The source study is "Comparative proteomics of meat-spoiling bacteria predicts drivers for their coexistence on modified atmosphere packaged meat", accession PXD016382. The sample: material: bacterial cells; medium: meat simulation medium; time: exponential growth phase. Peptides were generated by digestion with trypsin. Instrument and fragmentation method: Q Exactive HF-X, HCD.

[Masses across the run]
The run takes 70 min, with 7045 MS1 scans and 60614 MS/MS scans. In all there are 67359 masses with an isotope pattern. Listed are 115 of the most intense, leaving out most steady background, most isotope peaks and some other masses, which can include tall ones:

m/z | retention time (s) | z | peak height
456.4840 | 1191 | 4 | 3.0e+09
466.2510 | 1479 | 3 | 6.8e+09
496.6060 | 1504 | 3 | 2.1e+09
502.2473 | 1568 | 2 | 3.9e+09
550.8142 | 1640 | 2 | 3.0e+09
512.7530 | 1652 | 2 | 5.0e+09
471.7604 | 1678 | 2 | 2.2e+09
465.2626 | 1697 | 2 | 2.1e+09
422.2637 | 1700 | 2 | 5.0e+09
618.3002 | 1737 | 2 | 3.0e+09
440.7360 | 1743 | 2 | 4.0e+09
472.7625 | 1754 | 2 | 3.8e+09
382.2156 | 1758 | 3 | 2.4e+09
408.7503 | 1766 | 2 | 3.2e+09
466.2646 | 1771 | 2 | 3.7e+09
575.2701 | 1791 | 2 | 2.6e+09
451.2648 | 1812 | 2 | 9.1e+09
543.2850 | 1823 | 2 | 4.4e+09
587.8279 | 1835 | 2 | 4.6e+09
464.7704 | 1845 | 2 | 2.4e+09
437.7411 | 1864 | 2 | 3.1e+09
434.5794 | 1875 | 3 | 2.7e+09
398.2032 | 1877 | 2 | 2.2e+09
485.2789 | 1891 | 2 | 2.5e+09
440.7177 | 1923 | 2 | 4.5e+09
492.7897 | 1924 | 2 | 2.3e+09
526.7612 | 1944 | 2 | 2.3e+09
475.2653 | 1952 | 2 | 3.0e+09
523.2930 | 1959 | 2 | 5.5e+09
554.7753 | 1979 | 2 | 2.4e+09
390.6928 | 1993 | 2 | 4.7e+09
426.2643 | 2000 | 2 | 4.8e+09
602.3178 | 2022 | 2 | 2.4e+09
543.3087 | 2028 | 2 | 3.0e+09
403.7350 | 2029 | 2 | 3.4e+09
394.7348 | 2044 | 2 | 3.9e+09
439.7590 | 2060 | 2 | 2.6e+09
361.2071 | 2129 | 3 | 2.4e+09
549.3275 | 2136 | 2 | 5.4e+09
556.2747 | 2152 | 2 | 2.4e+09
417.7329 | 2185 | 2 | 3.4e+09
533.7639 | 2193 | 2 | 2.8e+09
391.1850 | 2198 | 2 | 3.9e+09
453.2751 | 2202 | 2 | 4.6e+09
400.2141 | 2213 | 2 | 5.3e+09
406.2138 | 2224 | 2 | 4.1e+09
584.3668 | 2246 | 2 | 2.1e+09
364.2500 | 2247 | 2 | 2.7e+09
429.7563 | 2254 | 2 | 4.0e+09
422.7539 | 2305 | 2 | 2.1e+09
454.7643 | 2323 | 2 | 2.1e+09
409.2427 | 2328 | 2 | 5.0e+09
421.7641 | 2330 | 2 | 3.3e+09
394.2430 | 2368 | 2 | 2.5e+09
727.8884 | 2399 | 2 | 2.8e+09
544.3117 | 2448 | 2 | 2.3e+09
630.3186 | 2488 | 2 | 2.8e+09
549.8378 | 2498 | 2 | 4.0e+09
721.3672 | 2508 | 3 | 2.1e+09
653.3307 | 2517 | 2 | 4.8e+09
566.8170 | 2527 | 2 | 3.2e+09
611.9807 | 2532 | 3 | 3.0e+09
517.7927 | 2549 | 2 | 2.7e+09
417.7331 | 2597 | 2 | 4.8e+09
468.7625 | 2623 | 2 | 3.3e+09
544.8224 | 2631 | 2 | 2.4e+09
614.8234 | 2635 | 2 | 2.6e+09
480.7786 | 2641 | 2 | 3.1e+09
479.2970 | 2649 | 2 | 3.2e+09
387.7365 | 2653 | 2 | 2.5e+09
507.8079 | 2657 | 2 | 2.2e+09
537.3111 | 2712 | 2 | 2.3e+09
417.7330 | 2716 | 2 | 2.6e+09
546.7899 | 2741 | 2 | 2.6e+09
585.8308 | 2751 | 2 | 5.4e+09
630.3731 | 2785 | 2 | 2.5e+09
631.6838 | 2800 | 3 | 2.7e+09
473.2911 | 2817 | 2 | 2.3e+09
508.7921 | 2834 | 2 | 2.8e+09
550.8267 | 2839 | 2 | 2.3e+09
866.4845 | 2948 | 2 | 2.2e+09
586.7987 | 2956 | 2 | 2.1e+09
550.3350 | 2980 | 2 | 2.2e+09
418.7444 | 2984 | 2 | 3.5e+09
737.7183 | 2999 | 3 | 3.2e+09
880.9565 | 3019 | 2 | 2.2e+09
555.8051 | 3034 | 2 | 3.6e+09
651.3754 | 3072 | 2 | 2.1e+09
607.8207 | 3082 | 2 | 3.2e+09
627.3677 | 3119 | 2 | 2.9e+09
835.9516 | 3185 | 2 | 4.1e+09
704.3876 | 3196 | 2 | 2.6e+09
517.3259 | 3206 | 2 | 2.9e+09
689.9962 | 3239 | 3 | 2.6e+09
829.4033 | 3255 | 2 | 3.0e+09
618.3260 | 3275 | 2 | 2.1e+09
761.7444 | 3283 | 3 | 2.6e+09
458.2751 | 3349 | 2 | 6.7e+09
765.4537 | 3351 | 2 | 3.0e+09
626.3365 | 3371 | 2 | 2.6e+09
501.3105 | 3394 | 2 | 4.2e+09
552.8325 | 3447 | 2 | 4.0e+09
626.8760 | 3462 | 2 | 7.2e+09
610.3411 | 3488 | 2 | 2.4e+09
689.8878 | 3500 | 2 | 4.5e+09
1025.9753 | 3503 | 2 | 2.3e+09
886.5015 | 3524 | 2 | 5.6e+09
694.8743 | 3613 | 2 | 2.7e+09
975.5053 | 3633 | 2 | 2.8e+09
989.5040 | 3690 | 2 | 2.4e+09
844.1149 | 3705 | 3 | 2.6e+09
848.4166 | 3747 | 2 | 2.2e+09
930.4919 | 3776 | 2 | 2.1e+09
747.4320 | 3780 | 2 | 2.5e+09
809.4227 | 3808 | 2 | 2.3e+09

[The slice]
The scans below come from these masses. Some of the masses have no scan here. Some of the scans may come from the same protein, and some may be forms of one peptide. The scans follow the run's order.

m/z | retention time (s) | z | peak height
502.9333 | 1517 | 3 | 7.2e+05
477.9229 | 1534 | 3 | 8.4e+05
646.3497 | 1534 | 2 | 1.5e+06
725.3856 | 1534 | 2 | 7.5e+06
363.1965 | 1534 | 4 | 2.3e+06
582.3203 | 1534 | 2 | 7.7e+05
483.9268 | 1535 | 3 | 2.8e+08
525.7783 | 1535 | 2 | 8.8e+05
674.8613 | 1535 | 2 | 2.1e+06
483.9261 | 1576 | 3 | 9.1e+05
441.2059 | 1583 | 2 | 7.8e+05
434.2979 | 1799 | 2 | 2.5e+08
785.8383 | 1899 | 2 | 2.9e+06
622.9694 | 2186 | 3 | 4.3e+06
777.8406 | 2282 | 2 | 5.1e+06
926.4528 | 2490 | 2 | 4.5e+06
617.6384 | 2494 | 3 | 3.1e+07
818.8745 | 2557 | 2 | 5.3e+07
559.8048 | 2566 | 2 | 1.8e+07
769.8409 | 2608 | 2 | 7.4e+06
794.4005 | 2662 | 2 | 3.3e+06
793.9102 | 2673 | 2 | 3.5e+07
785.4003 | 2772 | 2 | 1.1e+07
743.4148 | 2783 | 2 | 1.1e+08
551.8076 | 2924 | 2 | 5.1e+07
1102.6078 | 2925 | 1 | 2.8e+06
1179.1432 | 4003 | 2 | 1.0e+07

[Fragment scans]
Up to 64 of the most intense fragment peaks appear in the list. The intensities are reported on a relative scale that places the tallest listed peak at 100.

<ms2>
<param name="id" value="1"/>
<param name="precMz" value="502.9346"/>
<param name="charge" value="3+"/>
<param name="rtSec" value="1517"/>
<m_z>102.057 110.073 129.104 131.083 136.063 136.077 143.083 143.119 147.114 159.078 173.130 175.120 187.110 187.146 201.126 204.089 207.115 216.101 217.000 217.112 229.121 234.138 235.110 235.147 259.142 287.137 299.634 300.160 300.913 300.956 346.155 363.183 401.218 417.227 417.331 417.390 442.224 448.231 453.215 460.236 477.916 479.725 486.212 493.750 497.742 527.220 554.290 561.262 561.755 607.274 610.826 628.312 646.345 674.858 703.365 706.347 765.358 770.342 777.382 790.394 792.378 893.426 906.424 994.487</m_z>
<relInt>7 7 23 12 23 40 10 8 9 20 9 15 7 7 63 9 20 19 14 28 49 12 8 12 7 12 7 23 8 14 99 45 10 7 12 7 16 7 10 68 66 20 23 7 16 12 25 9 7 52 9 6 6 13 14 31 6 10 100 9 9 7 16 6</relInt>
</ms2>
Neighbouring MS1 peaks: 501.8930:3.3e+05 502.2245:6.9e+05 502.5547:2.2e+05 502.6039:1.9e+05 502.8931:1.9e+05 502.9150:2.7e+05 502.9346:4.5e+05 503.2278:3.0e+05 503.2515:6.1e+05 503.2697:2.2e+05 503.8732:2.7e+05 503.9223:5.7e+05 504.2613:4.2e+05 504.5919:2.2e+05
Peak labels:
ion	m/z
y1 +K	147.11
y5	628.31
y6 +H	765.36
y7 +Q	893.43
y8 +T	994.49
y8^2+	497.74
y9^2+ +L	554.29
y10^2+ +I	610.83
y11^2+ +A	646.35
y12^2+ +G	674.86
y13^2+ +G	703.37
b2 +TG	159.08
b3 +G	216.10
b4 +A	287.14
y1-18	129.10
a2	131.08
a4	259.14
imm E	102.06
imm H	110.07
Likeliest peptide: TGGAILTQHAESH(cam)K
Chance of being right: 0.30
Runners-up: TGGAILTQHAE(cam)SHK - 0.05
Protein: Phosphoglucosamine mutase (glmM, A0A9Q3T0D0), if the peptide is right

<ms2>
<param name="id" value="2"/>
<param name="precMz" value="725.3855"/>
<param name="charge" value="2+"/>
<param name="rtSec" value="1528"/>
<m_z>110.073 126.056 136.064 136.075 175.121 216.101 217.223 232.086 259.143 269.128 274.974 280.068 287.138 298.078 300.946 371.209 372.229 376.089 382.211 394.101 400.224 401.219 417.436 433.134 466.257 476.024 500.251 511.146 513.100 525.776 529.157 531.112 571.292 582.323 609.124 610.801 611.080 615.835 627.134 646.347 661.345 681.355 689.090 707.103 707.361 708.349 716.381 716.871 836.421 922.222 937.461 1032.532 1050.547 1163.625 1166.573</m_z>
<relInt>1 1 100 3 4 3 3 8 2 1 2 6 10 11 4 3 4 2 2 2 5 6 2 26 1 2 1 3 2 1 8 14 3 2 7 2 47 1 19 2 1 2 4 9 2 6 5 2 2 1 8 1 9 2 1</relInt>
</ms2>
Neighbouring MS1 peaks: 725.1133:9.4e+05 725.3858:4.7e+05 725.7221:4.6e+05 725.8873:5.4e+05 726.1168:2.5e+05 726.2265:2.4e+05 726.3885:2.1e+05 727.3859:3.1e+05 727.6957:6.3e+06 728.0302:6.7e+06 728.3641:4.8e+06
Peak labels:
ion	m/z
y3 +SHK	371.21
y4 +E	500.25
y5 +A	571.29
y6 +H	708.35
y7 +Q	836.42
y8 +T	937.46
y9 +L	1050.55
y9^2+	525.78
y10 +I	1163.63
y10^2+	582.32
y12^2+ +GA	646.35
b3 +TGG	216.10
b4 +A	287.14
b5 +I	400.22
y9-18	1032.53
b4-18	269.13
b5-18	382.21
a4	259.14
a5	372.23
parent-18^2+	716.38
parent-17^2+	716.87
imm H	110.07
Likeliest peptide: TGGAILTQHAESHK
Chance of being right: 0.99
Protein: Phosphoglucosamine mutase (glmM, A0A9Q3T0D0)

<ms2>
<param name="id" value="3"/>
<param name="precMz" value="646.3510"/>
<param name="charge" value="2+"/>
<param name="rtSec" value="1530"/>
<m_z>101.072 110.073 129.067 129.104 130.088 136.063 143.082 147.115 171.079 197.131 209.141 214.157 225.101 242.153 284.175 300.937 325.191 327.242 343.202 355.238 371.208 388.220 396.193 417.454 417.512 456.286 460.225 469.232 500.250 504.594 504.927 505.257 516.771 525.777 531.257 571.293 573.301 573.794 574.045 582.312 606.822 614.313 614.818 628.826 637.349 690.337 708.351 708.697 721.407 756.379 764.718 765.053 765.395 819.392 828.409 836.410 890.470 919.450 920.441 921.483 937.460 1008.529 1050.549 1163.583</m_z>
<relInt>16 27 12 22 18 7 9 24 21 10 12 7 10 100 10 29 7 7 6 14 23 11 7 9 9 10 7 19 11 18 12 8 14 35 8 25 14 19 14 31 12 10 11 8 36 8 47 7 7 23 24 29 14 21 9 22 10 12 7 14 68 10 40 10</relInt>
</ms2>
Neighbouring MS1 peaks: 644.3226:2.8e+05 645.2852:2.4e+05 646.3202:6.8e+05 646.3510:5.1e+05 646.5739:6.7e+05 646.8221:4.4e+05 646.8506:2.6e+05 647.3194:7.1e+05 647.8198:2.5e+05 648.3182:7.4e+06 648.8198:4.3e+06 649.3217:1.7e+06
Relative to scan 2, this peptide measures about 158.07 Da lighter. The two peak together, so the shorter may have broken off the longer in the ion source. Recurring here: that scan's y4, y5, y6, y7, y8, y9, y9^2+ and y10^2+. Moved by the same mass: scan 2's b4 to 129.07 (b2 here), b5 to 242.15 (b3 here).
Peak labels:
ion	m/z
y1 +K	147.12
y2 +H	284.18
y3 +S	371.21
y4 +E	500.25
y5 +A	571.29
y6 +H	708.35
y7 +Q	836.41
y8 +T	937.46
y8^2+	469.23
y9 +L	1050.55
y9^2+	525.78
y10^2+ +I	582.31
b2 +GA	129.07
b3 +I	242.15
b4 +L	355.24
b5 +T	456.29
b7 +QH	721.41
b9 +AE	921.48
b10 +S	1008.53
b11^2+ +H	573.30
y1-18	129.10
y1-17	130.09
y6-18	690.34
y7-17	819.39
y8-18	919.45
y8-17	920.44
y8-18^2+	460.23
y9-18^2+	516.77
a2	101.07
a3	214.16
a4	327.24
parent-18^2+	637.35
internal-SH	225.10
internal-LTQ-18	325.19
internal-LTQ	343.20
imm H	110.07
Likeliest peptide: GAILTQHAESHK
Chance of being right: 0.99
Protein: Phosphoglucosamine mutase (glmM, A0A9Q3T0D0)

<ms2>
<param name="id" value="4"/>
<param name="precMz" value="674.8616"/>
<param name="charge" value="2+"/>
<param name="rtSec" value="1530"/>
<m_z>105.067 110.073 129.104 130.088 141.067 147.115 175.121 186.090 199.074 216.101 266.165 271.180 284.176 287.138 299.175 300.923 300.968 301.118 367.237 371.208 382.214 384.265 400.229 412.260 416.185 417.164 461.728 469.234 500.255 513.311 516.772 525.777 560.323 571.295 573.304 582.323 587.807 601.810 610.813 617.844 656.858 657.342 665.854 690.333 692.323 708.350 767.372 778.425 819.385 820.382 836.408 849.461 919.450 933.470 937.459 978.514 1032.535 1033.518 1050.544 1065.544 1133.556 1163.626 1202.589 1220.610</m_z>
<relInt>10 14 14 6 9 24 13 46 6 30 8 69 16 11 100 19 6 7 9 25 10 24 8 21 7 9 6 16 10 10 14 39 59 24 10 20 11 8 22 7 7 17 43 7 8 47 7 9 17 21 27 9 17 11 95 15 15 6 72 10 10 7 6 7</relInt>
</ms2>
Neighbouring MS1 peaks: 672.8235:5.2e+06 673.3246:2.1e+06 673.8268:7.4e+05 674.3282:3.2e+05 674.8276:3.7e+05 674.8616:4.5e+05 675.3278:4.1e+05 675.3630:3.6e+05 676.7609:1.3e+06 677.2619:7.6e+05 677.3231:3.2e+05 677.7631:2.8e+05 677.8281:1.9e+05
Relative to scan 3, the neutral mass is about 57.02 Da heavier. The two peak together, so the shorter may have broken off the longer in the ion source. Shared peaks include scan 3's y5, y6, y7, y8, y8^2+, y9, y9^2+ and y10^2+. Moved by the same mass: scan 3's b2 to 186.09 (b3 here), b3 to 299.18 (b4 here), b4 to 412.26 (b5 here), b5 to 513.31 (b6 here), b7 to 778.43 (b8 here).
Peak labels:
ion	m/z
y1 +K	147.12
y2 +H	284.18
y3 +S	371.21
y4 +E	500.26
y5 +A	571.30
y6 +H	708.35
y7 +Q	836.41
y8 +T	937.46
y8^2+	469.23
y9 +L	1050.54
y9^2+	525.78
y10 +I	1163.63
y10^2+	582.32
y11^2+ +A	617.84
b3 +GGA	186.09
b4 +I	299.18
b5 +L	412.26
b6 +T	513.31
b8 +QH	778.43
b9 +A	849.46
b10 +E	978.51
b11 +S	1065.54
b12^2+ +H	601.81
y1-18	129.10
y1-17	130.09
y2-18	266.17
y6-18	690.33
y7-17	819.39
y8-18	919.45
y9-18	1032.54
y9-17	1033.52
y9-18^2+	516.77
a4	271.18
a5	384.27
parent-18^2+	665.85
imm H	110.07
Likeliest peptide: GGAILTQHAESHK
Chance of being right: 0.99
Protein: Phosphoglucosamine mutase (glmM, A0A9Q3T0D0)

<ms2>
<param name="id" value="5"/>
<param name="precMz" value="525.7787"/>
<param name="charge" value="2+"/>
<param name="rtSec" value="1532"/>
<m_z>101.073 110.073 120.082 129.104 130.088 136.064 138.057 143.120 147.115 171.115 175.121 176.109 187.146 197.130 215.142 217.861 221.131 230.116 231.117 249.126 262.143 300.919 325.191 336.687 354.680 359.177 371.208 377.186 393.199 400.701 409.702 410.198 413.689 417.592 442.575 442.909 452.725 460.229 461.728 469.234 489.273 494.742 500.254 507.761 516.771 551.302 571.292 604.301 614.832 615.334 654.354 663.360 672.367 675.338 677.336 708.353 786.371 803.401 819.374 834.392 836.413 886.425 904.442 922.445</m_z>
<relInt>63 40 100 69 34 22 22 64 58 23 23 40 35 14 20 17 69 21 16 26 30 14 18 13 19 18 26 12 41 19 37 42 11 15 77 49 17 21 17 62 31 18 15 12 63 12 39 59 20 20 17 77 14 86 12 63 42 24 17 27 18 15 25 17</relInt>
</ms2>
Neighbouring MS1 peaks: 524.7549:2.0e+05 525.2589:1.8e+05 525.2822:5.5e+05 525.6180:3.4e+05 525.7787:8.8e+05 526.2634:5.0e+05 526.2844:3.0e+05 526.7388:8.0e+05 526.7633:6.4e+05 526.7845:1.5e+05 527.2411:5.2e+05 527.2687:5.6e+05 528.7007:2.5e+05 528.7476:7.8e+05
Relative to scan 3, the neutral mass is about 241.14 Da lighter. The two peak together, so the shorter may have broken off the longer in the ion source. Shared peaks include that scan's y1, y3, y4, y5, y6, y7 and y8^2+. Moved by the same mass, divided by the ion's charge: scan 3's b5 to 215.14 (b2 here), b11^2+ to 452.73 (b8^2+ here).
Peak labels:
ion	m/z
y1 +K	147.12
y3 +SH	371.21
y4 +E	500.25
y5 +A	571.29
y6 +H	708.35
y6^2+	354.68
y7 +Q	836.41
y8^2+ +T	469.23
b2 +LT	215.14
b5 +QHA	551.30
b8 +ESH	904.44
b8^2+	452.73
y1-18	129.10
y1-17	130.09
y7-18^2+	409.70
y7-17^2+	410.20
y8-18^2+	460.23
b2-18	197.13
b3-18	325.19
b8-18	886.43
a2	187.15
parent-18^2+	516.77
imm Q	101.07
imm H	110.07
Likeliest peptide: LTQHAESHK
Chance of being right: 0.99
Protein: Phosphoglucosamine mutase (glmM, A0A9Q3T0D0)

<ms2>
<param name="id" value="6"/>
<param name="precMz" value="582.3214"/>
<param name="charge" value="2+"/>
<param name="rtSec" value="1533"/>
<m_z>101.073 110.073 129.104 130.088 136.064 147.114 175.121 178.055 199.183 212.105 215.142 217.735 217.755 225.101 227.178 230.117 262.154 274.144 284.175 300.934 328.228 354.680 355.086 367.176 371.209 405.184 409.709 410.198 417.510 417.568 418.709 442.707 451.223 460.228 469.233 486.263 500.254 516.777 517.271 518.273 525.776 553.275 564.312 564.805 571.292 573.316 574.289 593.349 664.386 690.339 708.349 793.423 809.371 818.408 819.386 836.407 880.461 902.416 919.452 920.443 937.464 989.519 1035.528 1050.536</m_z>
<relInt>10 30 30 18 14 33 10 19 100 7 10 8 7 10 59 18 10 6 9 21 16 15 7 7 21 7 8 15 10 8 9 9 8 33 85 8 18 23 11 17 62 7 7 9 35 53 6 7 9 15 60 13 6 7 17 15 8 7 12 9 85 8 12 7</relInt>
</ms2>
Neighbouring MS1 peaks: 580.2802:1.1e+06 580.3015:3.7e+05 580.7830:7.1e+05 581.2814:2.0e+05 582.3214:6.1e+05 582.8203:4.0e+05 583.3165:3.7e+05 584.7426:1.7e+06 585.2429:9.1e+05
Compared with scan 5, this peptide measures about 113.09 Da heavier. The two peak together, so the shorter may have broken off the longer in the ion source. The peaks in common include that scan's y1, y3, y4, y5, y6, y6^2+, y7 and y8^2+. Shifted by that mass: that scan's b2 to 328.23 (b3 here), b5 to 664.39 (b6 here).
Peak labels:
ion	m/z
y1 +K	147.11
y2 +H	284.18
y3 +S	371.21
y4 +E	500.25
y5 +A	571.29
y6 +H	708.35
y6^2+	354.68
y7 +Q	836.41
y7^2+	418.71
y8 +T	937.46
y8^2+	469.23
y9 +L	1050.54
y9^2+	525.78
b2 +IL	227.18
b3 +T	328.23
b5 +QH	593.35
b6 +A	664.39
b7 +E	793.42
b8 +S	880.46
y1-18	129.10
y1-17	130.09
y5-18	553.28
y6-18	690.34
y7-18	818.41
y7-17	819.39
y7-18^2+	409.71
y7-17^2+	410.20
y8-18	919.45
y8-17	920.44
y8-18^2+	460.23
y9-18^2+	516.78
a2	199.18
parent-18^2+	573.32
internal-TQ-18	212.11
internal-LT	215.14
internal-SH	225.10
internal-TQ	230.12
internal-TQH	367.18
imm Q	101.07
imm H	110.07
Likeliest peptide: ILTQHAESHK
Chance of being right: 0.99
Protein: Phosphoglucosamine mutase (glmM, A0A9Q3T0D0)

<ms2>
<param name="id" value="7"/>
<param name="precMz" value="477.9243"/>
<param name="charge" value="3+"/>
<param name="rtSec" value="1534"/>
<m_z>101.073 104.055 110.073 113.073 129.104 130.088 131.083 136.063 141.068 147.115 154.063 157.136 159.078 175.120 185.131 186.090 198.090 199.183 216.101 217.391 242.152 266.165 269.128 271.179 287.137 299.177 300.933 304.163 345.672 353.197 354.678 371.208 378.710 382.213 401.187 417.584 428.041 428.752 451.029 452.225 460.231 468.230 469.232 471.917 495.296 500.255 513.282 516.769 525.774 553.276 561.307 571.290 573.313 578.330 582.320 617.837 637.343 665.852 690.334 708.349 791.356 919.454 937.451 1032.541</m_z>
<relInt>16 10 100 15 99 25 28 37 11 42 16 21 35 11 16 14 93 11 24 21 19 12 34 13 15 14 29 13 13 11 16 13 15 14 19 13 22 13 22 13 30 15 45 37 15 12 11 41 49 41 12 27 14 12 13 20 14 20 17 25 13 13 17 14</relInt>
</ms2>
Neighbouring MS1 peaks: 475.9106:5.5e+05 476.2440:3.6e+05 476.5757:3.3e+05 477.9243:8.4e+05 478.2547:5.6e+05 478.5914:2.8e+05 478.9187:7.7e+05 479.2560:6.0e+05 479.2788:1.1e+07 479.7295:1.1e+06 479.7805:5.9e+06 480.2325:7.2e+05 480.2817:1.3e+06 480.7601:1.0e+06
Peak labels: none
Likeliest peptide: no peptide assigned

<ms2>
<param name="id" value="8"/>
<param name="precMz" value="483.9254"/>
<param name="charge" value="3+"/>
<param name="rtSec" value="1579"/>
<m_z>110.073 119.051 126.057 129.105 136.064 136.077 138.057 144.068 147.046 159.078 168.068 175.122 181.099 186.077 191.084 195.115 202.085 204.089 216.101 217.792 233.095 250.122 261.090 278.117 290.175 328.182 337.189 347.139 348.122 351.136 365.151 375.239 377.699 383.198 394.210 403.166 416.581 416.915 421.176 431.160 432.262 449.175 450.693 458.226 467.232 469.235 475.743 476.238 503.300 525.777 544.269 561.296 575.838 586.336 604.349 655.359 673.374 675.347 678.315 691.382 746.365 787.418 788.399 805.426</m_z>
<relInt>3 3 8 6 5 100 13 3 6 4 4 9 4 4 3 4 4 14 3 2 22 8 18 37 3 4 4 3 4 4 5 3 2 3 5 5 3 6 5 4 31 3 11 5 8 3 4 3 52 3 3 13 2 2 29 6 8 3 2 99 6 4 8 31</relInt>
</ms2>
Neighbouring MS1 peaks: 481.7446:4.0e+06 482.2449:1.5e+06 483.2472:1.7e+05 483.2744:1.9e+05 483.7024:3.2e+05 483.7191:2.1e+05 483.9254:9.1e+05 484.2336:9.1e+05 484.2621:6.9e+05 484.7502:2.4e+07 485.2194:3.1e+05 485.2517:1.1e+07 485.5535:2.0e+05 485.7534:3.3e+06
Peak labels:
ion	m/z
y8^2+	469.24
y9^2+ +L	525.78
b2 +TG	159.08
b3 +G	216.10
imm H	110.07
Likeliest peptide: TGGAILTQHAESHK
Chance of being right: 0.90
Protein: Phosphoglucosamine mutase (glmM, A0A9Q3T0D0)

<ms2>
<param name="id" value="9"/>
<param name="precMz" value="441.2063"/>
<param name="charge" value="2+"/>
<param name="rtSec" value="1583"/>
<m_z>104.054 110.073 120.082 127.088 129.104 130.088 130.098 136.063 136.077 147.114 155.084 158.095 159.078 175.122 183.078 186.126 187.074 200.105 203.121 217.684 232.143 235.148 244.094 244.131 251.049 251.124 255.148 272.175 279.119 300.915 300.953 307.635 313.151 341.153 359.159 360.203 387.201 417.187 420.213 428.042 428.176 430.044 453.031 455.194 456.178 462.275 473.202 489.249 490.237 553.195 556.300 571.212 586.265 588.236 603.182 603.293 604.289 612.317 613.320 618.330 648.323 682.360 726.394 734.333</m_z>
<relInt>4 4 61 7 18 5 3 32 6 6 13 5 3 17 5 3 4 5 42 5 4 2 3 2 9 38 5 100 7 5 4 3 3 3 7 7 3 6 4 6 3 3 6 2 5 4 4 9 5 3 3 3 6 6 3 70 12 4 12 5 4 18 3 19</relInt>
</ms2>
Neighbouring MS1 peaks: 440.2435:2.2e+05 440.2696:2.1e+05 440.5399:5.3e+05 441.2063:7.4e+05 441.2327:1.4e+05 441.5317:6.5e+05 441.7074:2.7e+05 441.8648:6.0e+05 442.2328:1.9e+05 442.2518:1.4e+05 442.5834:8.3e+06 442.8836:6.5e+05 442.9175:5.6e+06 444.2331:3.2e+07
Peak labels:
ion	m/z
y1 +R	175.12
y2 +G	232.14
y3 +Q	360.20
y4 +E	489.25
y5 +N	603.29
y6 +M	734.33
b2 +FM	279.12
y1-17	158.10
y5-17	586.27
y6-17^2+	359.16
a2	251.12
imm M	104.05
imm F	120.08
Likeliest peptide: FMNEQGR
Chance of being right: 0.99
Protein: Phosphoglucosamine mutase (glmM, A0A9Q3T0D0)

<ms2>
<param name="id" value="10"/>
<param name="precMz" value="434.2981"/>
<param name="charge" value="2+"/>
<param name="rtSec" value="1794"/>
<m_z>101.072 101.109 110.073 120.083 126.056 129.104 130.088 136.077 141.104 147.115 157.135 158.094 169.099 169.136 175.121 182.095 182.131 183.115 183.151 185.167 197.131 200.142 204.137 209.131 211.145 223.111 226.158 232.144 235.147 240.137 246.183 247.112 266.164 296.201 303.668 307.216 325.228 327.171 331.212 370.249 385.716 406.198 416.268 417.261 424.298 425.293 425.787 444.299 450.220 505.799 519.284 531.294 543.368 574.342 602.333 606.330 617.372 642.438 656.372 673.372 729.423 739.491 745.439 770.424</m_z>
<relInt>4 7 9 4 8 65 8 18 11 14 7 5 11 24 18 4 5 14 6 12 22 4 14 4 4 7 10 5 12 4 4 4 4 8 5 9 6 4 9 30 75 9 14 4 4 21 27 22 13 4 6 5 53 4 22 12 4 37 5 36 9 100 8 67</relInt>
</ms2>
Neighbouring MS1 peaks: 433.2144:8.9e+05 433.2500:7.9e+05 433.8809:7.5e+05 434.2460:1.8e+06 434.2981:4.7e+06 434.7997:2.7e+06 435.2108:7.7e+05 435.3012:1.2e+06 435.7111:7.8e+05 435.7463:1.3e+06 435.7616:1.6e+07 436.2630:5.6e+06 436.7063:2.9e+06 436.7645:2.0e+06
Peak labels:
ion	m/z
y1 +R	175.12
y2 +G	232.14
y3 +V	331.21
y4 +I	444.30
y5 +V	543.37
y6 +V	642.44
y7 +P	739.49
y7^2+	370.25
b2 +KP	226.16
b3 +V	325.23
b4 +V	424.30
y1-17	158.09
b2-17	209.13
b3-18	307.22
b4-17^2+	204.14
a1	101.11
parent-18^2+	425.29
parent-17^2+	425.79
internal-PVV	296.20
Likeliest peptide: KPVVIVGR
Chance of being right: 0.99
Protein: Phosphoglucosamine mutase (glmM, A0A9Q3T0D0)

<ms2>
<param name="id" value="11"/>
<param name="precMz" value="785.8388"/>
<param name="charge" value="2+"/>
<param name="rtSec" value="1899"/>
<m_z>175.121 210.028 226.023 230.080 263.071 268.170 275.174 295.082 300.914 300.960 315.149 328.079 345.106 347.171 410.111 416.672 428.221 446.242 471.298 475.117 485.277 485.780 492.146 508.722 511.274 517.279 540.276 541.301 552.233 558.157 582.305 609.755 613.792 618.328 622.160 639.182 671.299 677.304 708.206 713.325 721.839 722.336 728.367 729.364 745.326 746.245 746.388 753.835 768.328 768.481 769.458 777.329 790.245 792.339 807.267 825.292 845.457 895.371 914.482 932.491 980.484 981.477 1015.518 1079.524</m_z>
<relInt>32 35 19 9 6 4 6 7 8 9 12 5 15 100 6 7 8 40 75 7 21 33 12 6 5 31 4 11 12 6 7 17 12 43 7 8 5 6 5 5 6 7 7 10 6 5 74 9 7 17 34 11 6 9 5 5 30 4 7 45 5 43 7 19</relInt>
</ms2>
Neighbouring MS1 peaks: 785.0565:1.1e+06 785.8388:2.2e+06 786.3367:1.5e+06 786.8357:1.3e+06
Peak labels:
ion	m/z
y1 +R	175.12
y3 +GD	347.17
y4 +V	446.24
y5 +A	517.28
y6 +T	618.33
y7 +Q	746.39
y8 +V	845.46
y9 +S	932.49
y10 +M(ox)	1079.52
y11^2+ +M(ox)	613.79
y12^2+ +D	671.30
b2 +DN	230.08
b3 +D	345.11
b4 +M(ox)	492.15
b5 +M(ox)	639.18
b7 +SV	825.29
y7-17	729.36
y9-18	914.48
b3-17	328.08
b4-17	475.12
b5-17	622.16
b6-18	708.21
b7-18	807.27
parent-64^2+	753.84
parent-17^2+	777.33
internal-DM(ox)	263.07
internal-M(ox)M(ox)	295.08
internal-DM(ox)M(ox)	410.11
Likeliest peptide: DNDM(ox)M(ox)SVQTAVGDR
Chance of being right: 0.99
Protein: Phosphoglucosamine mutase (glmM, A0A9Q3T0D0)

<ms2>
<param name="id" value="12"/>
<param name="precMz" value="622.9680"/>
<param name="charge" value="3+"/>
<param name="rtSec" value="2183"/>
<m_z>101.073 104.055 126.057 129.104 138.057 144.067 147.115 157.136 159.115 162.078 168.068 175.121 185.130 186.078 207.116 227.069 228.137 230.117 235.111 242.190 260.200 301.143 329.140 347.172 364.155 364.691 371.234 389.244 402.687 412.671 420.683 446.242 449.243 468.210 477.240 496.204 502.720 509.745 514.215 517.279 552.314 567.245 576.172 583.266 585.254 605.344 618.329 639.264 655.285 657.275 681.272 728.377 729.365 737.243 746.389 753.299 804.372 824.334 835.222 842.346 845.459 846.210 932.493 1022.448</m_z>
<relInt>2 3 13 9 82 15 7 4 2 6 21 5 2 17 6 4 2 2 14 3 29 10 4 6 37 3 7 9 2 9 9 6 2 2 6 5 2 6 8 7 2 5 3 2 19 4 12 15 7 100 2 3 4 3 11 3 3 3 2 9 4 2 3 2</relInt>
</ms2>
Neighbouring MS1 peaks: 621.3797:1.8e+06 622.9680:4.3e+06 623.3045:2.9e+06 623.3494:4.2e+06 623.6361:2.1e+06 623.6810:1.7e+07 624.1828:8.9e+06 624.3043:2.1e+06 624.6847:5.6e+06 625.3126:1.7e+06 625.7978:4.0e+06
Compared with scan 11, this peptide measures about 296.22 Da heavier. The peaks in common include that scan's y1, y3, y4, y5, y6, y7, y8 and y9.
Peak labels:
ion	m/z
y1 +R	175.12
y3 +GD	347.17
y4 +V	446.24
y5 +A	517.28
y6 +T	618.33
y7 +Q	746.39
y8 +V	845.46
y9 +S	932.49
b2 +AL	185.13
b7	804.37
b7^2+	402.69
b8^2+ +M	468.21
b9 +S	1022.45
y7-18	728.38
y7-17	729.37
y7-18^2+	364.69
b9-18^2+	502.72
a2	157.14
imm Q	101.07
imm M	104.06
Likeliest peptide: ALKDNDM(ox)MSVQTAVGDR
Chance of being right: 0.85
Protein: Phosphoglucosamine mutase (glmM, A0A9Q3T0D0)

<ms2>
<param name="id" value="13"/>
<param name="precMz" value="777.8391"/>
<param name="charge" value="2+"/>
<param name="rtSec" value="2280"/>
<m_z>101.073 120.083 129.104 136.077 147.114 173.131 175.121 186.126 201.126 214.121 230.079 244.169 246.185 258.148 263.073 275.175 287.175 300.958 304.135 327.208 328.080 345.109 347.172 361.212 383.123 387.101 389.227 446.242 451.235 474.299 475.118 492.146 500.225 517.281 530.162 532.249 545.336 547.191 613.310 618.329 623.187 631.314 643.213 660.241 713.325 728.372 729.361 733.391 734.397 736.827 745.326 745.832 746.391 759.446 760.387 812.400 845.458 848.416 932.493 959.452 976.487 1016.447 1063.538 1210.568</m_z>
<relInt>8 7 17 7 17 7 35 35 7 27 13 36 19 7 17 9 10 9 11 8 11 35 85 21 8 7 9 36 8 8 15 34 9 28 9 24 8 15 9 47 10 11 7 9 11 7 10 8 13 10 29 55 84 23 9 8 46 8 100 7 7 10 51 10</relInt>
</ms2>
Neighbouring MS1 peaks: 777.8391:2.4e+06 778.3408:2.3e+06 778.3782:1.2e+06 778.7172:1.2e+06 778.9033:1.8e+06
Relative to scan 11, the neutral mass is about 16.00 Da lighter. Recurring here: that scan's y1, y3, y4, y5, y6, y7, y8 and y9. Shifted by that mass: that scan's b5 to 623.19, y10 to 1063.54.
Peak labels:
ion	m/z
y1 +R	175.12
y3 +GD	347.17
y4 +V	446.24
y5 +A	517.28
y6 +T	618.33
y7 +Q	746.39
y8 +V	845.46
y9 +S	932.49
y10 +M	1063.54
y11 +M(ox)	1210.57
b2 +DN	230.08
b3 +D	345.11
b4 +M(ox)	492.15
b5 +M	623.19
y7-18	728.37
y7-17	729.36
b3-17	328.08
b4-17	475.12
internal-DM(ox)	263.07
imm Q	101.07
Likeliest peptide: DNDM(ox)MSVQTAVGDR
Chance of being right: 0.99
Protein: Phosphoglucosamine mutase (glmM, A0A9Q3T0D0)
Probable co-eluting peptide: NVLDGQNAVQSTEQDSNGTVQK/3 at m/z 778.05, with y1 147.11, b2 214.12, y2 275.18, b3 327.21, y7 733.39, b8 812.40, y8 848.42, y9 976.49

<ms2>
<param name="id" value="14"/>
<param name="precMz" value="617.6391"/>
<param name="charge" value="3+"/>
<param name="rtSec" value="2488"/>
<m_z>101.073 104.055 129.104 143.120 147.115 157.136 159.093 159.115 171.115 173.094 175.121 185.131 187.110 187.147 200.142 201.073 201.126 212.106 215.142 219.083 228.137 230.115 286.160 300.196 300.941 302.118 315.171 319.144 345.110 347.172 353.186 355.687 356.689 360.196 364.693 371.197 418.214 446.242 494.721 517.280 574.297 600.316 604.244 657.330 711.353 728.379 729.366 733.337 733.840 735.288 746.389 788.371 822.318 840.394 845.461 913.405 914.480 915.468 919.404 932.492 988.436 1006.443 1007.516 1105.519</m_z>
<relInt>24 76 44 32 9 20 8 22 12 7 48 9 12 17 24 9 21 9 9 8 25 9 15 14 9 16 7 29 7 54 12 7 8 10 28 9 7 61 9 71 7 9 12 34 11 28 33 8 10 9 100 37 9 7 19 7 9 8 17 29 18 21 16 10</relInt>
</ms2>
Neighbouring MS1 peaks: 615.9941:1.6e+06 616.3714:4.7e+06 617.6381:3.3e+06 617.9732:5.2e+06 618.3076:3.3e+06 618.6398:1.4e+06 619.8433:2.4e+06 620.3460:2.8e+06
Relative to scan 12, the neutral mass is about 15.99 Da lighter. Recurring here: that scan's b2, y1, y3, y4, y5, y7, y8 and y9. Moved by the same mass: scan 12's b7 to 788.37, b9 to 1006.44.
Peak labels:
ion	m/z
y1 +R	175.12
y3 +GD	347.17
y4 +V	446.24
y5 +A	517.28
y7 +QT	746.39
y8 +V	845.46
y9 +S	932.49
b2 +AL	185.13
b6	657.33
b7 +M	788.37
b9 +MS	1006.44
b10 +V	1105.52
y6-18	600.32
y7-18	728.38
y7-17	729.37
y7-18^2+	364.69
y9-18	914.48
y9-17	915.47
b9-18	988.44
b9-18^2+	494.72
a2	157.14
internal-AV-28	143.12
internal-SV-28	159.12
internal-AV	171.12
internal-TA	173.09
internal-SV	187.11
internal-VQ-28	200.14
internal-MS-18	201.07
internal-QT-18	212.11
internal-MS	219.08
internal-VQ	228.14
internal-QT	230.12
internal-SVQ	315.17
internal-DND	345.11
imm Q	101.07
imm M	104.06
Likeliest peptide: ALKDNDMMSVQTAVGDR
Chance of being right: 0.99
Protein: Phosphoglucosamine mutase (glmM, A0A9Q3T0D0)

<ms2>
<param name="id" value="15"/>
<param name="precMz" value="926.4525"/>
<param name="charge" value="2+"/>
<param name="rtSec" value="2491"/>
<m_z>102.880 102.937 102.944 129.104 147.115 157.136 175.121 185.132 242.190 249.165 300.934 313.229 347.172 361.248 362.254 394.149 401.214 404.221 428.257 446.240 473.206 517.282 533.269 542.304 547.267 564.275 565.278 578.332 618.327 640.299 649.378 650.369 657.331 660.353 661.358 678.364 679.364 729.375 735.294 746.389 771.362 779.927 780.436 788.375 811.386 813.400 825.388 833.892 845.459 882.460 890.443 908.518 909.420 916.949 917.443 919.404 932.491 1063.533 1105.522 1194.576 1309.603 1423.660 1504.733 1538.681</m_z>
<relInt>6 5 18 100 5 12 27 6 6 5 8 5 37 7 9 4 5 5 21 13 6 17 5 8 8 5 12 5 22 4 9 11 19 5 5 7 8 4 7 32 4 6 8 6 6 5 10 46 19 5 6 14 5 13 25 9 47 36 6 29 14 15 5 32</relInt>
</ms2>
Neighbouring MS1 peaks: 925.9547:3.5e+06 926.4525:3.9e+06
Peak labels:
ion	m/z
y1 +R	175.12
y3 +GD	347.17
y4 +V	446.24
y5 +A	517.28
y6 +T	618.33
y7 +Q	746.39
y8 +V	845.46
y9 +S	932.49
y10 +M	1063.53
y11 +M	1194.58
y12 +D	1309.60
y13 +N	1423.66
y14 +D	1538.68
y15^2+ +K	833.89
y16^2+ +L	890.44
b2 +AL	185.13
b3 +K	313.23
b4 +D	428.26
b5 +N	542.30
b6 +D	657.33
b7 +M	788.38
b8 +M	919.40
b10 +SV	1105.52
b14	1504.73
b6-17	640.30
a2	157.14
parent-18^2+	916.95
parent-17^2+	917.44
internal-LK	242.19
internal-KDND	473.21
Likeliest peptide: ALKDNDMMSVQTAVGDR isolated at M+1
Chance of being right: 0.99
Protein: Phosphoglucosamine mutase (glmM, A0A9Q3T0D0)

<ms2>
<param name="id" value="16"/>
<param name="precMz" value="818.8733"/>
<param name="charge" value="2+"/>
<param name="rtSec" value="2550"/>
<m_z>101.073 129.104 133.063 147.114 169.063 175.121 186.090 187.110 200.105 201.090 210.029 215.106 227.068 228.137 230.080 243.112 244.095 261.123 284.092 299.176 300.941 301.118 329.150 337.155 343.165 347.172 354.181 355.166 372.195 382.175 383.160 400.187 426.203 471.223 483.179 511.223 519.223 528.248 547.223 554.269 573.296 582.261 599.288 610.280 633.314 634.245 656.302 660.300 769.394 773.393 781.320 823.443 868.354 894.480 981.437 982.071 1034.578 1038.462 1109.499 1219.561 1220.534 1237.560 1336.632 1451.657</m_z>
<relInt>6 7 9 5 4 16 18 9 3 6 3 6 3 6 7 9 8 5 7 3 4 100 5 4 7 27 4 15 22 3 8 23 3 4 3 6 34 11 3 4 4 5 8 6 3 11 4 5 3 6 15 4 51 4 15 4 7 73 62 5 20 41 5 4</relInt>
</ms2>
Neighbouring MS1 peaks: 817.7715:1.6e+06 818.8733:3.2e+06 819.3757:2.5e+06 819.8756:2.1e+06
Peak labels:
ion	m/z
y1 +R	175.12
y3 +GD	347.17
y5 +GD	519.22
y6 +D	634.25
y7 +F	781.32
y8 +S	868.35
y9 +L	981.44
y10 +G	1038.46
y11 +A	1109.50
y12 +Q	1237.56
y13 +V	1336.63
y14 +D	1451.66
b2 +AN	186.09
b3 +D	301.12
b4 +V	400.19
b5 +Q	528.25
b6 +A	599.29
b7 +G	656.30
b8 +L	769.39
y12-17	1220.53
y12-18^2+	610.28
y13-17^2+	660.30
b2-17	169.06
b3-17	284.09
b4-18	382.18
b4-17	383.16
b5-17	511.22
b6-17	582.26
a4	372.20
internal-DV-28	187.11
internal-QA	200.11
internal-DV	215.11
internal-VQ	228.14
internal-ND	230.08
internal-VQA	299.18
internal-NDV	329.15
internal-DVQ	343.17
imm Q	101.07
Likeliest peptide: ANDVQAGLSFDGDGDR
Chance of being right: 0.99
Protein: Phosphoglucosamine mutase (glmM, A0A9Q3T0D0)

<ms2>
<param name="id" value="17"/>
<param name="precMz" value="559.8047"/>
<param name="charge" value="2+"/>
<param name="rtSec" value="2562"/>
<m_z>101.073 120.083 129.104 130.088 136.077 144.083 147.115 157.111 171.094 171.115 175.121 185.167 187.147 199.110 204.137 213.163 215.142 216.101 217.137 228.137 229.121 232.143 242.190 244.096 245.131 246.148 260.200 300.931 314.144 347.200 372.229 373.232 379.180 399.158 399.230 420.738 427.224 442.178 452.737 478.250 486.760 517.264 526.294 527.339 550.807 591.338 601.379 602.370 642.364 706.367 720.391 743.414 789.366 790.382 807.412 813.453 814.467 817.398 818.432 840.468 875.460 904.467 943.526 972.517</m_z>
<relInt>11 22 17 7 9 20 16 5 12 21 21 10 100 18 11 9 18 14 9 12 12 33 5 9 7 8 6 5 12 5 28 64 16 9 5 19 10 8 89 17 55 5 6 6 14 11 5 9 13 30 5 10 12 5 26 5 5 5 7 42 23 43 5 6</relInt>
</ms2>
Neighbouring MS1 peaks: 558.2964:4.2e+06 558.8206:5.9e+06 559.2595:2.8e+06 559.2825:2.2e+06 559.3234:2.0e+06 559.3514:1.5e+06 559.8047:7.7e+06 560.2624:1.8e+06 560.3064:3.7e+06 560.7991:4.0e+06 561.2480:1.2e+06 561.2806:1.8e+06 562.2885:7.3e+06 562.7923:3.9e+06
Peak labels:
ion	m/z
y1 +R	175.12
y3 +GM(ox)	379.18
y4 +V	478.25
y5 +L	591.34
y6 +D	706.37
y7 +T	807.41
y8 +P	904.47
y8^2+	452.74
b2 +TI	215.14
y1-18	157.11
y5-64	527.34
y6-64	642.36
y7-64	743.41
y7-17	790.38
y8-64	840.47
y8-64^2+	420.74
a2	187.15
internal-IPTD	427.22
internal-PTDLV	526.29
Likeliest peptide: TIPTDLVGM(ox)R
Chance of being right: 0.99
Protein: Phosphoglucosamine mutase (glmM, A0A9Q3T0D0)

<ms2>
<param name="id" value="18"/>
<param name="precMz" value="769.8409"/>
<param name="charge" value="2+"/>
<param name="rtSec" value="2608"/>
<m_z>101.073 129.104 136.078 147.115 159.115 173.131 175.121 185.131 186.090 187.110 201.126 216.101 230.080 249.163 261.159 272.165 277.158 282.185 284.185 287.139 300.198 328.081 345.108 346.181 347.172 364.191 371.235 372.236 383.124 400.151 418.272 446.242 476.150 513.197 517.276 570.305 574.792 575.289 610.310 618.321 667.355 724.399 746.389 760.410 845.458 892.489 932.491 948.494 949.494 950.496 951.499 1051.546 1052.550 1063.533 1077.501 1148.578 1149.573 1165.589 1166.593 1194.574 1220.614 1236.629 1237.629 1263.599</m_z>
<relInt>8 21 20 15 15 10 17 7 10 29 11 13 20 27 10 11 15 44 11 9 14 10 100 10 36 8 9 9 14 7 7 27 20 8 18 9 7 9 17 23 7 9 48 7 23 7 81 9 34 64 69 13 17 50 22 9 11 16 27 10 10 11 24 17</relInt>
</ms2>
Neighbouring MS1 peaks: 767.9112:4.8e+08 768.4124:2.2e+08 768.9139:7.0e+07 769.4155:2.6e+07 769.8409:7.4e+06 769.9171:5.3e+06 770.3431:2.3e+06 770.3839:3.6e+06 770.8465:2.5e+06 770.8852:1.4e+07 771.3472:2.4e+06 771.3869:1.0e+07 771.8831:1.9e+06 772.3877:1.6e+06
Against scan 13, this peptide measures about 16.00 Da lighter. Shared peaks include scan 13's y1, y3, y4, y5, y7, y8, y9 and y10. Shifted by that mass: that scan's b4 to 476.15, y11 to 1194.57.
Peak labels:
ion	m/z
y1 +R	175.12
y3 +GD	347.17
y4 +V	446.24
y5 +A	517.28
y7 +QT	746.39
y8 +V	845.46
y9 +S	932.49
y10 +M	1063.53
y11 +M	1194.57
b2 +DN	230.08
b3 +D	345.11
b4 +M	476.15
b3-17	328.08
internal-TAV	272.17
imm Q	101.07
Likeliest peptide: DNDMMSVQTAVGDR
Chance of being right: 0.99
Protein: Phosphoglucosamine mutase (glmM, A0A9Q3T0D0)

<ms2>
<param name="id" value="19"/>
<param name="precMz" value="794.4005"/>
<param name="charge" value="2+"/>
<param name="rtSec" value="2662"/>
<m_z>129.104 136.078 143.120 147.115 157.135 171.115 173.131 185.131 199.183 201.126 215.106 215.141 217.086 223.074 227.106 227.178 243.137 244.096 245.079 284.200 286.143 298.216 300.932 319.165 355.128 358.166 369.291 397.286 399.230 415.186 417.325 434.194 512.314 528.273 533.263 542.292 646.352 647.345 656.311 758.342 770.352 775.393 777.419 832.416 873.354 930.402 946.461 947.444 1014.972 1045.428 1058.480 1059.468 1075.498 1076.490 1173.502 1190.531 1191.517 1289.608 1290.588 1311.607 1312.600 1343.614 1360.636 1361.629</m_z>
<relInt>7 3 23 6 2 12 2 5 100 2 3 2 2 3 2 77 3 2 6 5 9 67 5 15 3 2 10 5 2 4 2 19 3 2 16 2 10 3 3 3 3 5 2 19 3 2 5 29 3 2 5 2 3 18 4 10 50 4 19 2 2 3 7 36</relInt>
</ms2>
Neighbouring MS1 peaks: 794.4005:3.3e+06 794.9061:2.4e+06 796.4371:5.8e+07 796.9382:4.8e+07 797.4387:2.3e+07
Peak labels:
ion	m/z
y1 +K	147.12
y3 +GD	319.17
y4 +D	434.19
y5 +V	533.26
y6 +I	646.35
y7 +E	775.39
y8 +G	832.42
y9 +N(deam)	947.44
y10 +E	1076.49
y11 +D	1191.52
y12 +V	1290.59
y13 +A	1361.63
b2 +LI	227.18
b3 +A	298.22
b4 +V	397.29
b5 +D	512.31
y1-18	129.10
y10-18	1058.48
y10-17	1059.47
y11-18	1173.50
y13-18	1343.61
a2	199.18
a4	369.29
internal-AV-28	143.12
internal-IA-28	157.14
internal-AV	171.12
internal-IA	185.13
internal-VD	215.11
internal-EI-28	215.14
internal-DE-28	217.09
internal-EI	243.14
internal-DE	245.08
internal-IAV	284.20
internal-AVD	286.14
internal-IAVD	399.23
internal-AVDE	415.19
Likeliest peptide: LIAVDEN(deam)GEIVDGDK
Chance of being right: 0.98
Protein: Phosphoglucosamine mutase (glmM, A0A9Q3T0D0)

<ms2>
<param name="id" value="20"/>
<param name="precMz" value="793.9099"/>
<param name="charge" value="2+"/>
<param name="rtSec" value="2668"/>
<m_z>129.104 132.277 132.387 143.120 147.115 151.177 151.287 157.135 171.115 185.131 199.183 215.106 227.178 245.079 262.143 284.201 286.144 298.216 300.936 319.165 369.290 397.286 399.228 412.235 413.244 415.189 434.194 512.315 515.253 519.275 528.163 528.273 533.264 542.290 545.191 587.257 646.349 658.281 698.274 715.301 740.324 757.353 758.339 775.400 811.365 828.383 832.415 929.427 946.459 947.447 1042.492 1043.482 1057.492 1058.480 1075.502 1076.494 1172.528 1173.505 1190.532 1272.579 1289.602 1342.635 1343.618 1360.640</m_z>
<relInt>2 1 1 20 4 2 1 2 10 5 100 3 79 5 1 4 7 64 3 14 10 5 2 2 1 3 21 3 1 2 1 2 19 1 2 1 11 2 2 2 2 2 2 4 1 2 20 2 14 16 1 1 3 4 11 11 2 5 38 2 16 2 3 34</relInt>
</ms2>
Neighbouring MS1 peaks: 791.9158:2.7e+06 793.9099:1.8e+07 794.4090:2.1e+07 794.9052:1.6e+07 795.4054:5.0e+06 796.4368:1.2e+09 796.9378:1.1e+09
Relative to scan 19, the neutral mass is about 0.98 Da lighter. Shared peaks include that scan's b5, y1, y3, y4, y5, y6, y7 and y8. Shifted by that mass: that scan's y9 to 946.46, y10 to 1075.50, y11 to 1190.53, y12 to 1289.60, y13 to 1360.64.
Peak labels:
ion	m/z
y1 +K	147.12
y2 +D	262.14
y3 +G	319.17
y4 +D	434.19
y5 +V	533.26
y6 +I	646.35
y7 +E	775.40
y8 +G	832.42
y9 +N	946.46
y10 +E	1075.50
y11 +D	1190.53
y12 +V	1289.60
y13 +A	1360.64
b2 +LI	227.18
b3 +A	298.22
b4 +V	397.29
b5 +D	512.32
y1-18	129.10
y5-18	515.25
y9-17	929.43
y10-18	1057.49
y10-17	1058.48
y11-18	1172.53
y11-17	1173.51
y11-17^2+	587.26
y12-17	1272.58
y13-18	1342.64
y13-17	1343.62
a2	199.18
a4	369.29
internal-AV-28	143.12
internal-IA-28	157.14
internal-AV	171.12
internal-IA	185.13
internal-VD	215.11
internal-DE	245.08
internal-IAV	284.20
internal-AVD	286.14
internal-IAVD	399.23
internal-AVDE	415.19
Likeliest peptide: LIAVDENGEIVDGDK
Chance of being right: 0.99
Protein: Phosphoglucosamine mutase (glmM, A0A9Q3T0D0)

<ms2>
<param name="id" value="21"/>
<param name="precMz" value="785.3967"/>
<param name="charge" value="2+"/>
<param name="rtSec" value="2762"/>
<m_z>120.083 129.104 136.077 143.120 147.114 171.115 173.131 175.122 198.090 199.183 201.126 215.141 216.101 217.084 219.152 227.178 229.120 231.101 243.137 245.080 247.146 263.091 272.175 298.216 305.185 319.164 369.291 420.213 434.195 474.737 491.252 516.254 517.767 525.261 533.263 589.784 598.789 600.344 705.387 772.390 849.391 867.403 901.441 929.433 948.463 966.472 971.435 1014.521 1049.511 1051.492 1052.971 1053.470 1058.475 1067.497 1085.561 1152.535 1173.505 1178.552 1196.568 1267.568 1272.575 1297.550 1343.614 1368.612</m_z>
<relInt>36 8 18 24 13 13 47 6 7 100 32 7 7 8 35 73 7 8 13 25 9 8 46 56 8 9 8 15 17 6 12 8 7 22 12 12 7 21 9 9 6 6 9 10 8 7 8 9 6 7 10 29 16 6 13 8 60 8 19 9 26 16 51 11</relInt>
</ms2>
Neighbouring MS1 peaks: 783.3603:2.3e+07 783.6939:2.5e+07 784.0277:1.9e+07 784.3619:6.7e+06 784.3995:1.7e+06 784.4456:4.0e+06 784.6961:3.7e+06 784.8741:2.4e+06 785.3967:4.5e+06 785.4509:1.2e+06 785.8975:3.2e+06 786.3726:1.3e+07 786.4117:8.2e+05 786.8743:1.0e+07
Relative to scan 20, this peptide measures about 17.03 Da lighter. Recurring here: scan 20's b2, b3, y1, y3, y4 and y5. Shifted by that mass: scan 20's y9 to 929.43, y10 to 1058.48, y11 to 1173.51, y12 to 1272.58, y13 to 1343.61.
Peak labels:
ion	m/z
y1 +K	147.11
y3 +GD	319.16
y4 +D	434.20
y5 +V	533.26
y9	929.43
y10 +E	1058.48
y11 +D	1173.51
y12 +V	1272.58
y13 +A	1343.61
b2 +LI	227.18
b3 +A	298.22
y1-18	129.10
a2	199.18
Likeliest peptide: LIAVDEN(-nh3)GEIVDGDK
Chance of being right: 0.70
Protein: Phosphoglucosamine mutase (glmM, A0A9Q3T0D0), if the peptide is right

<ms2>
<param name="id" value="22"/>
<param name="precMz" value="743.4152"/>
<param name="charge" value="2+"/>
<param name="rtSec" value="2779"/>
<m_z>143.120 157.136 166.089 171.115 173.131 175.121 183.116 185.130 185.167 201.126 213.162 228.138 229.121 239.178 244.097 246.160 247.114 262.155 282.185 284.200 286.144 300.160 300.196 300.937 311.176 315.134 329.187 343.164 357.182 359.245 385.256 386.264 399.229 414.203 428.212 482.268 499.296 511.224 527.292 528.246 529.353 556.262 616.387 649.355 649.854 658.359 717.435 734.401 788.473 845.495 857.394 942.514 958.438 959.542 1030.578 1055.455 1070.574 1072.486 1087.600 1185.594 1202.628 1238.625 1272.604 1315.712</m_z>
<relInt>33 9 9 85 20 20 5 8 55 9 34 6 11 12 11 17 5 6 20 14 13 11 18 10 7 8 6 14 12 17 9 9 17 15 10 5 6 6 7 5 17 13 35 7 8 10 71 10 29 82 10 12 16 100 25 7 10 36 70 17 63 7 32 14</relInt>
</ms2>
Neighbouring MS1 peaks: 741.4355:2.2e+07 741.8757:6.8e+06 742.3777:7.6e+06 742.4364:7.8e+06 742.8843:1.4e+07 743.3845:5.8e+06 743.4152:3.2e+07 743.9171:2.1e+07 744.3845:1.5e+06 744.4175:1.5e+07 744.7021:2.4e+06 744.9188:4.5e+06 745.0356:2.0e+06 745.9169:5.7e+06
Peak labels:
ion	m/z
y1 +R	175.12
y2 +A	246.16
y3 +L	359.25
y5 +GL	529.35
y6 +S	616.39
y7 +T	717.44
y8 +A	788.47
y9 +G	845.50
y10 +N	959.54
y11 +A	1030.58
y12 +G	1087.60
y13 +D	1202.63
y14 +L	1315.71
y14^2+	658.36
b2 +VA	171.12
b3 +L	284.20
b4 +D	399.23
b6 +GA	527.29
y10-17	942.51
y12-17	1070.57
y13-17	1185.59
y14-18^2+	649.36
a2	143.12
a6	499.30
internal-AL-28	157.14
internal-AL	185.13
internal-LD-28	201.13
internal-LD	229.12
internal-DGA	244.10
internal-LDG	286.14
internal-ALD	300.16
internal-ALDG	357.18
y14-18^2+ 13C	649.85
Likeliest peptide: VALDGANGATSGLLAR
Chance of being right: 0.99
Protein: Phosphoglucosamine mutase (glmM, A0A9Q3T0D0)
Probable co-eluting peptide: IVSINTDSVYMSR/2 at m/z 742.88, with b2 213.16, y2 262.16, b3 300.20, y4 556.26, y7 857.39, y8 958.44, y9 1072.49, y11 1272.60

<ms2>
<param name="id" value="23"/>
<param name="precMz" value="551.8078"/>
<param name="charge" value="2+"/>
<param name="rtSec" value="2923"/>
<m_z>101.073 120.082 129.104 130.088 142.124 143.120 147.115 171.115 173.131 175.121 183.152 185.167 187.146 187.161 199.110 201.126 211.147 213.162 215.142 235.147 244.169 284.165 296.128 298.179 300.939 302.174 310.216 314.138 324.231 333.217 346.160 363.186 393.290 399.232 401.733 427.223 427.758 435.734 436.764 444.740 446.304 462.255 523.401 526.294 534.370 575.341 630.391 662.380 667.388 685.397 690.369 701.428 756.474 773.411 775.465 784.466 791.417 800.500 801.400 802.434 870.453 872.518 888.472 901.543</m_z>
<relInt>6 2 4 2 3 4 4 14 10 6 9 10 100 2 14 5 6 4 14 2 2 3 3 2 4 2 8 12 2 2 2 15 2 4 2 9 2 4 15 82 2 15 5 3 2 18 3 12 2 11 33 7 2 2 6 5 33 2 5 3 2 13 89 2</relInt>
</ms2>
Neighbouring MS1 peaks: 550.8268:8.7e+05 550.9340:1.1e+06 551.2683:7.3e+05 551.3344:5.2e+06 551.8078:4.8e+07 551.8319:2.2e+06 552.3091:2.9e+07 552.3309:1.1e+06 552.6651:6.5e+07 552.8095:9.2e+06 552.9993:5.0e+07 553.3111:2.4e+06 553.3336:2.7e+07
Against scan 17, this peptide measures about 15.99 Da lighter. Recurring here: scan 17's b2 and y1. Shifted by that mass: that scan's y3 to 363.19, y4 to 462.26, y5 to 575.34, y6 to 690.37, y7 to 791.42.
Peak labels:
ion	m/z
y1 +R	175.12
y3 +GM	363.19
y4 +V	462.26
y5 +L	575.34
y6 +D	690.37
y7 +T	791.42
y8 +P	888.47
y8^2+	444.74
b2 +TI	215.14
y3-17	346.16
y7-18	773.41
y8-18	870.45
y8-18^2+	435.73
a2	187.15
internal-PT-28	171.12
internal-IP-28	183.15
internal-LV-28	185.17
internal-PT	199.11
internal-IP	211.15
internal-LV	213.16
internal-PTD-18	296.13
internal-PTD	314.14
internal-IPTD	427.22
internal-PTDLV	526.29
Likeliest peptide: TIPTDLVGMR
Chance of being right: 0.99
Protein: Phosphoglucosamine mutase (glmM, A0A9Q3T0D0)
Probable co-eluting peptide: KIAESVGVPLSEISVK/3 at m/z 552.66, with y1 147.12, y3 333.22, y4 446.30, y6 662.38, b7 685.40, y7 775.47, b8 784.47, y8 872.52

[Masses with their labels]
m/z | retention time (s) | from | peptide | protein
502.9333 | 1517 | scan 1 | TGGAILTQHAESH(cam)K (only a guess) | glmM, if the peptide is right
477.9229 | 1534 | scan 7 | unknown | -
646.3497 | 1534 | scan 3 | GAILTQHAESHK | glmM
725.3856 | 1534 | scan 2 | TGGAILTQHAESHK | glmM
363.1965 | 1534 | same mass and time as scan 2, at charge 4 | TGGAILTQHAESHK | glmM
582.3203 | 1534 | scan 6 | ILTQHAESHK | glmM
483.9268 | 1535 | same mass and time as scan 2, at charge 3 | TGGAILTQHAESHK | glmM
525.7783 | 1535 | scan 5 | LTQHAESHK | glmM
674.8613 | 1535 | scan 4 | GGAILTQHAESHK | glmM
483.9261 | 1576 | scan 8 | TGGAILTQHAESHK | glmM
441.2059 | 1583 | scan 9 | FMNEQGR | glmM
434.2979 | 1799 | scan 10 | KPVVIVGR | glmM
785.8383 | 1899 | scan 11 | DNDM(ox)M(ox)SVQTAVGDR | glmM
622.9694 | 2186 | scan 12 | ALKDNDM(ox)MSVQTAVGDR | glmM
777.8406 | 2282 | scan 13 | DNDM(ox)MSVQTAVGDR | glmM
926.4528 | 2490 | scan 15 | ALKDNDMMSVQTAVGDR isolated at M+1 | glmM
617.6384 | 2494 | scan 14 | ALKDNDMMSVQTAVGDR | glmM
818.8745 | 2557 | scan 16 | ANDVQAGLSFDGDGDR | glmM
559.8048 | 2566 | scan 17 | TIPTDLVGM(ox)R | glmM
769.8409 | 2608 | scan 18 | DNDMMSVQTAVGDR | glmM
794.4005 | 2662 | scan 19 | LIAVDEN(deam)GEIVDGDK | glmM
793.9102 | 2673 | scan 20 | LIAVDENGEIVDGDK | glmM
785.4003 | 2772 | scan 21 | LIAVDEN(-nh3)GEIVDGDK (uncertain) | glmM, if the peptide is right
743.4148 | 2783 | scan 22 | VALDGANGATSGLLAR | glmM
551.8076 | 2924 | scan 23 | TIPTDLVGMR | glmM
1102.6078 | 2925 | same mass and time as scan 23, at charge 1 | TIPTDLVGMR | glmM
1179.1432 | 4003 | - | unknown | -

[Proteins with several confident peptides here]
- Scans 2, 3, 4, 5, 6, 8, 9, 10, 11, 12, 13, 14, 15, 16, 17, 18, 19, 20, 22 and 23: 13 peptides of Phosphoglucosamine mutase (glmM, A0A9Q3T0D0). These scans cover residues 33-54, 173-198, 237-267, 275-281 and 300-316 of its 454 residues. Scans 1 and 21 may belong here too.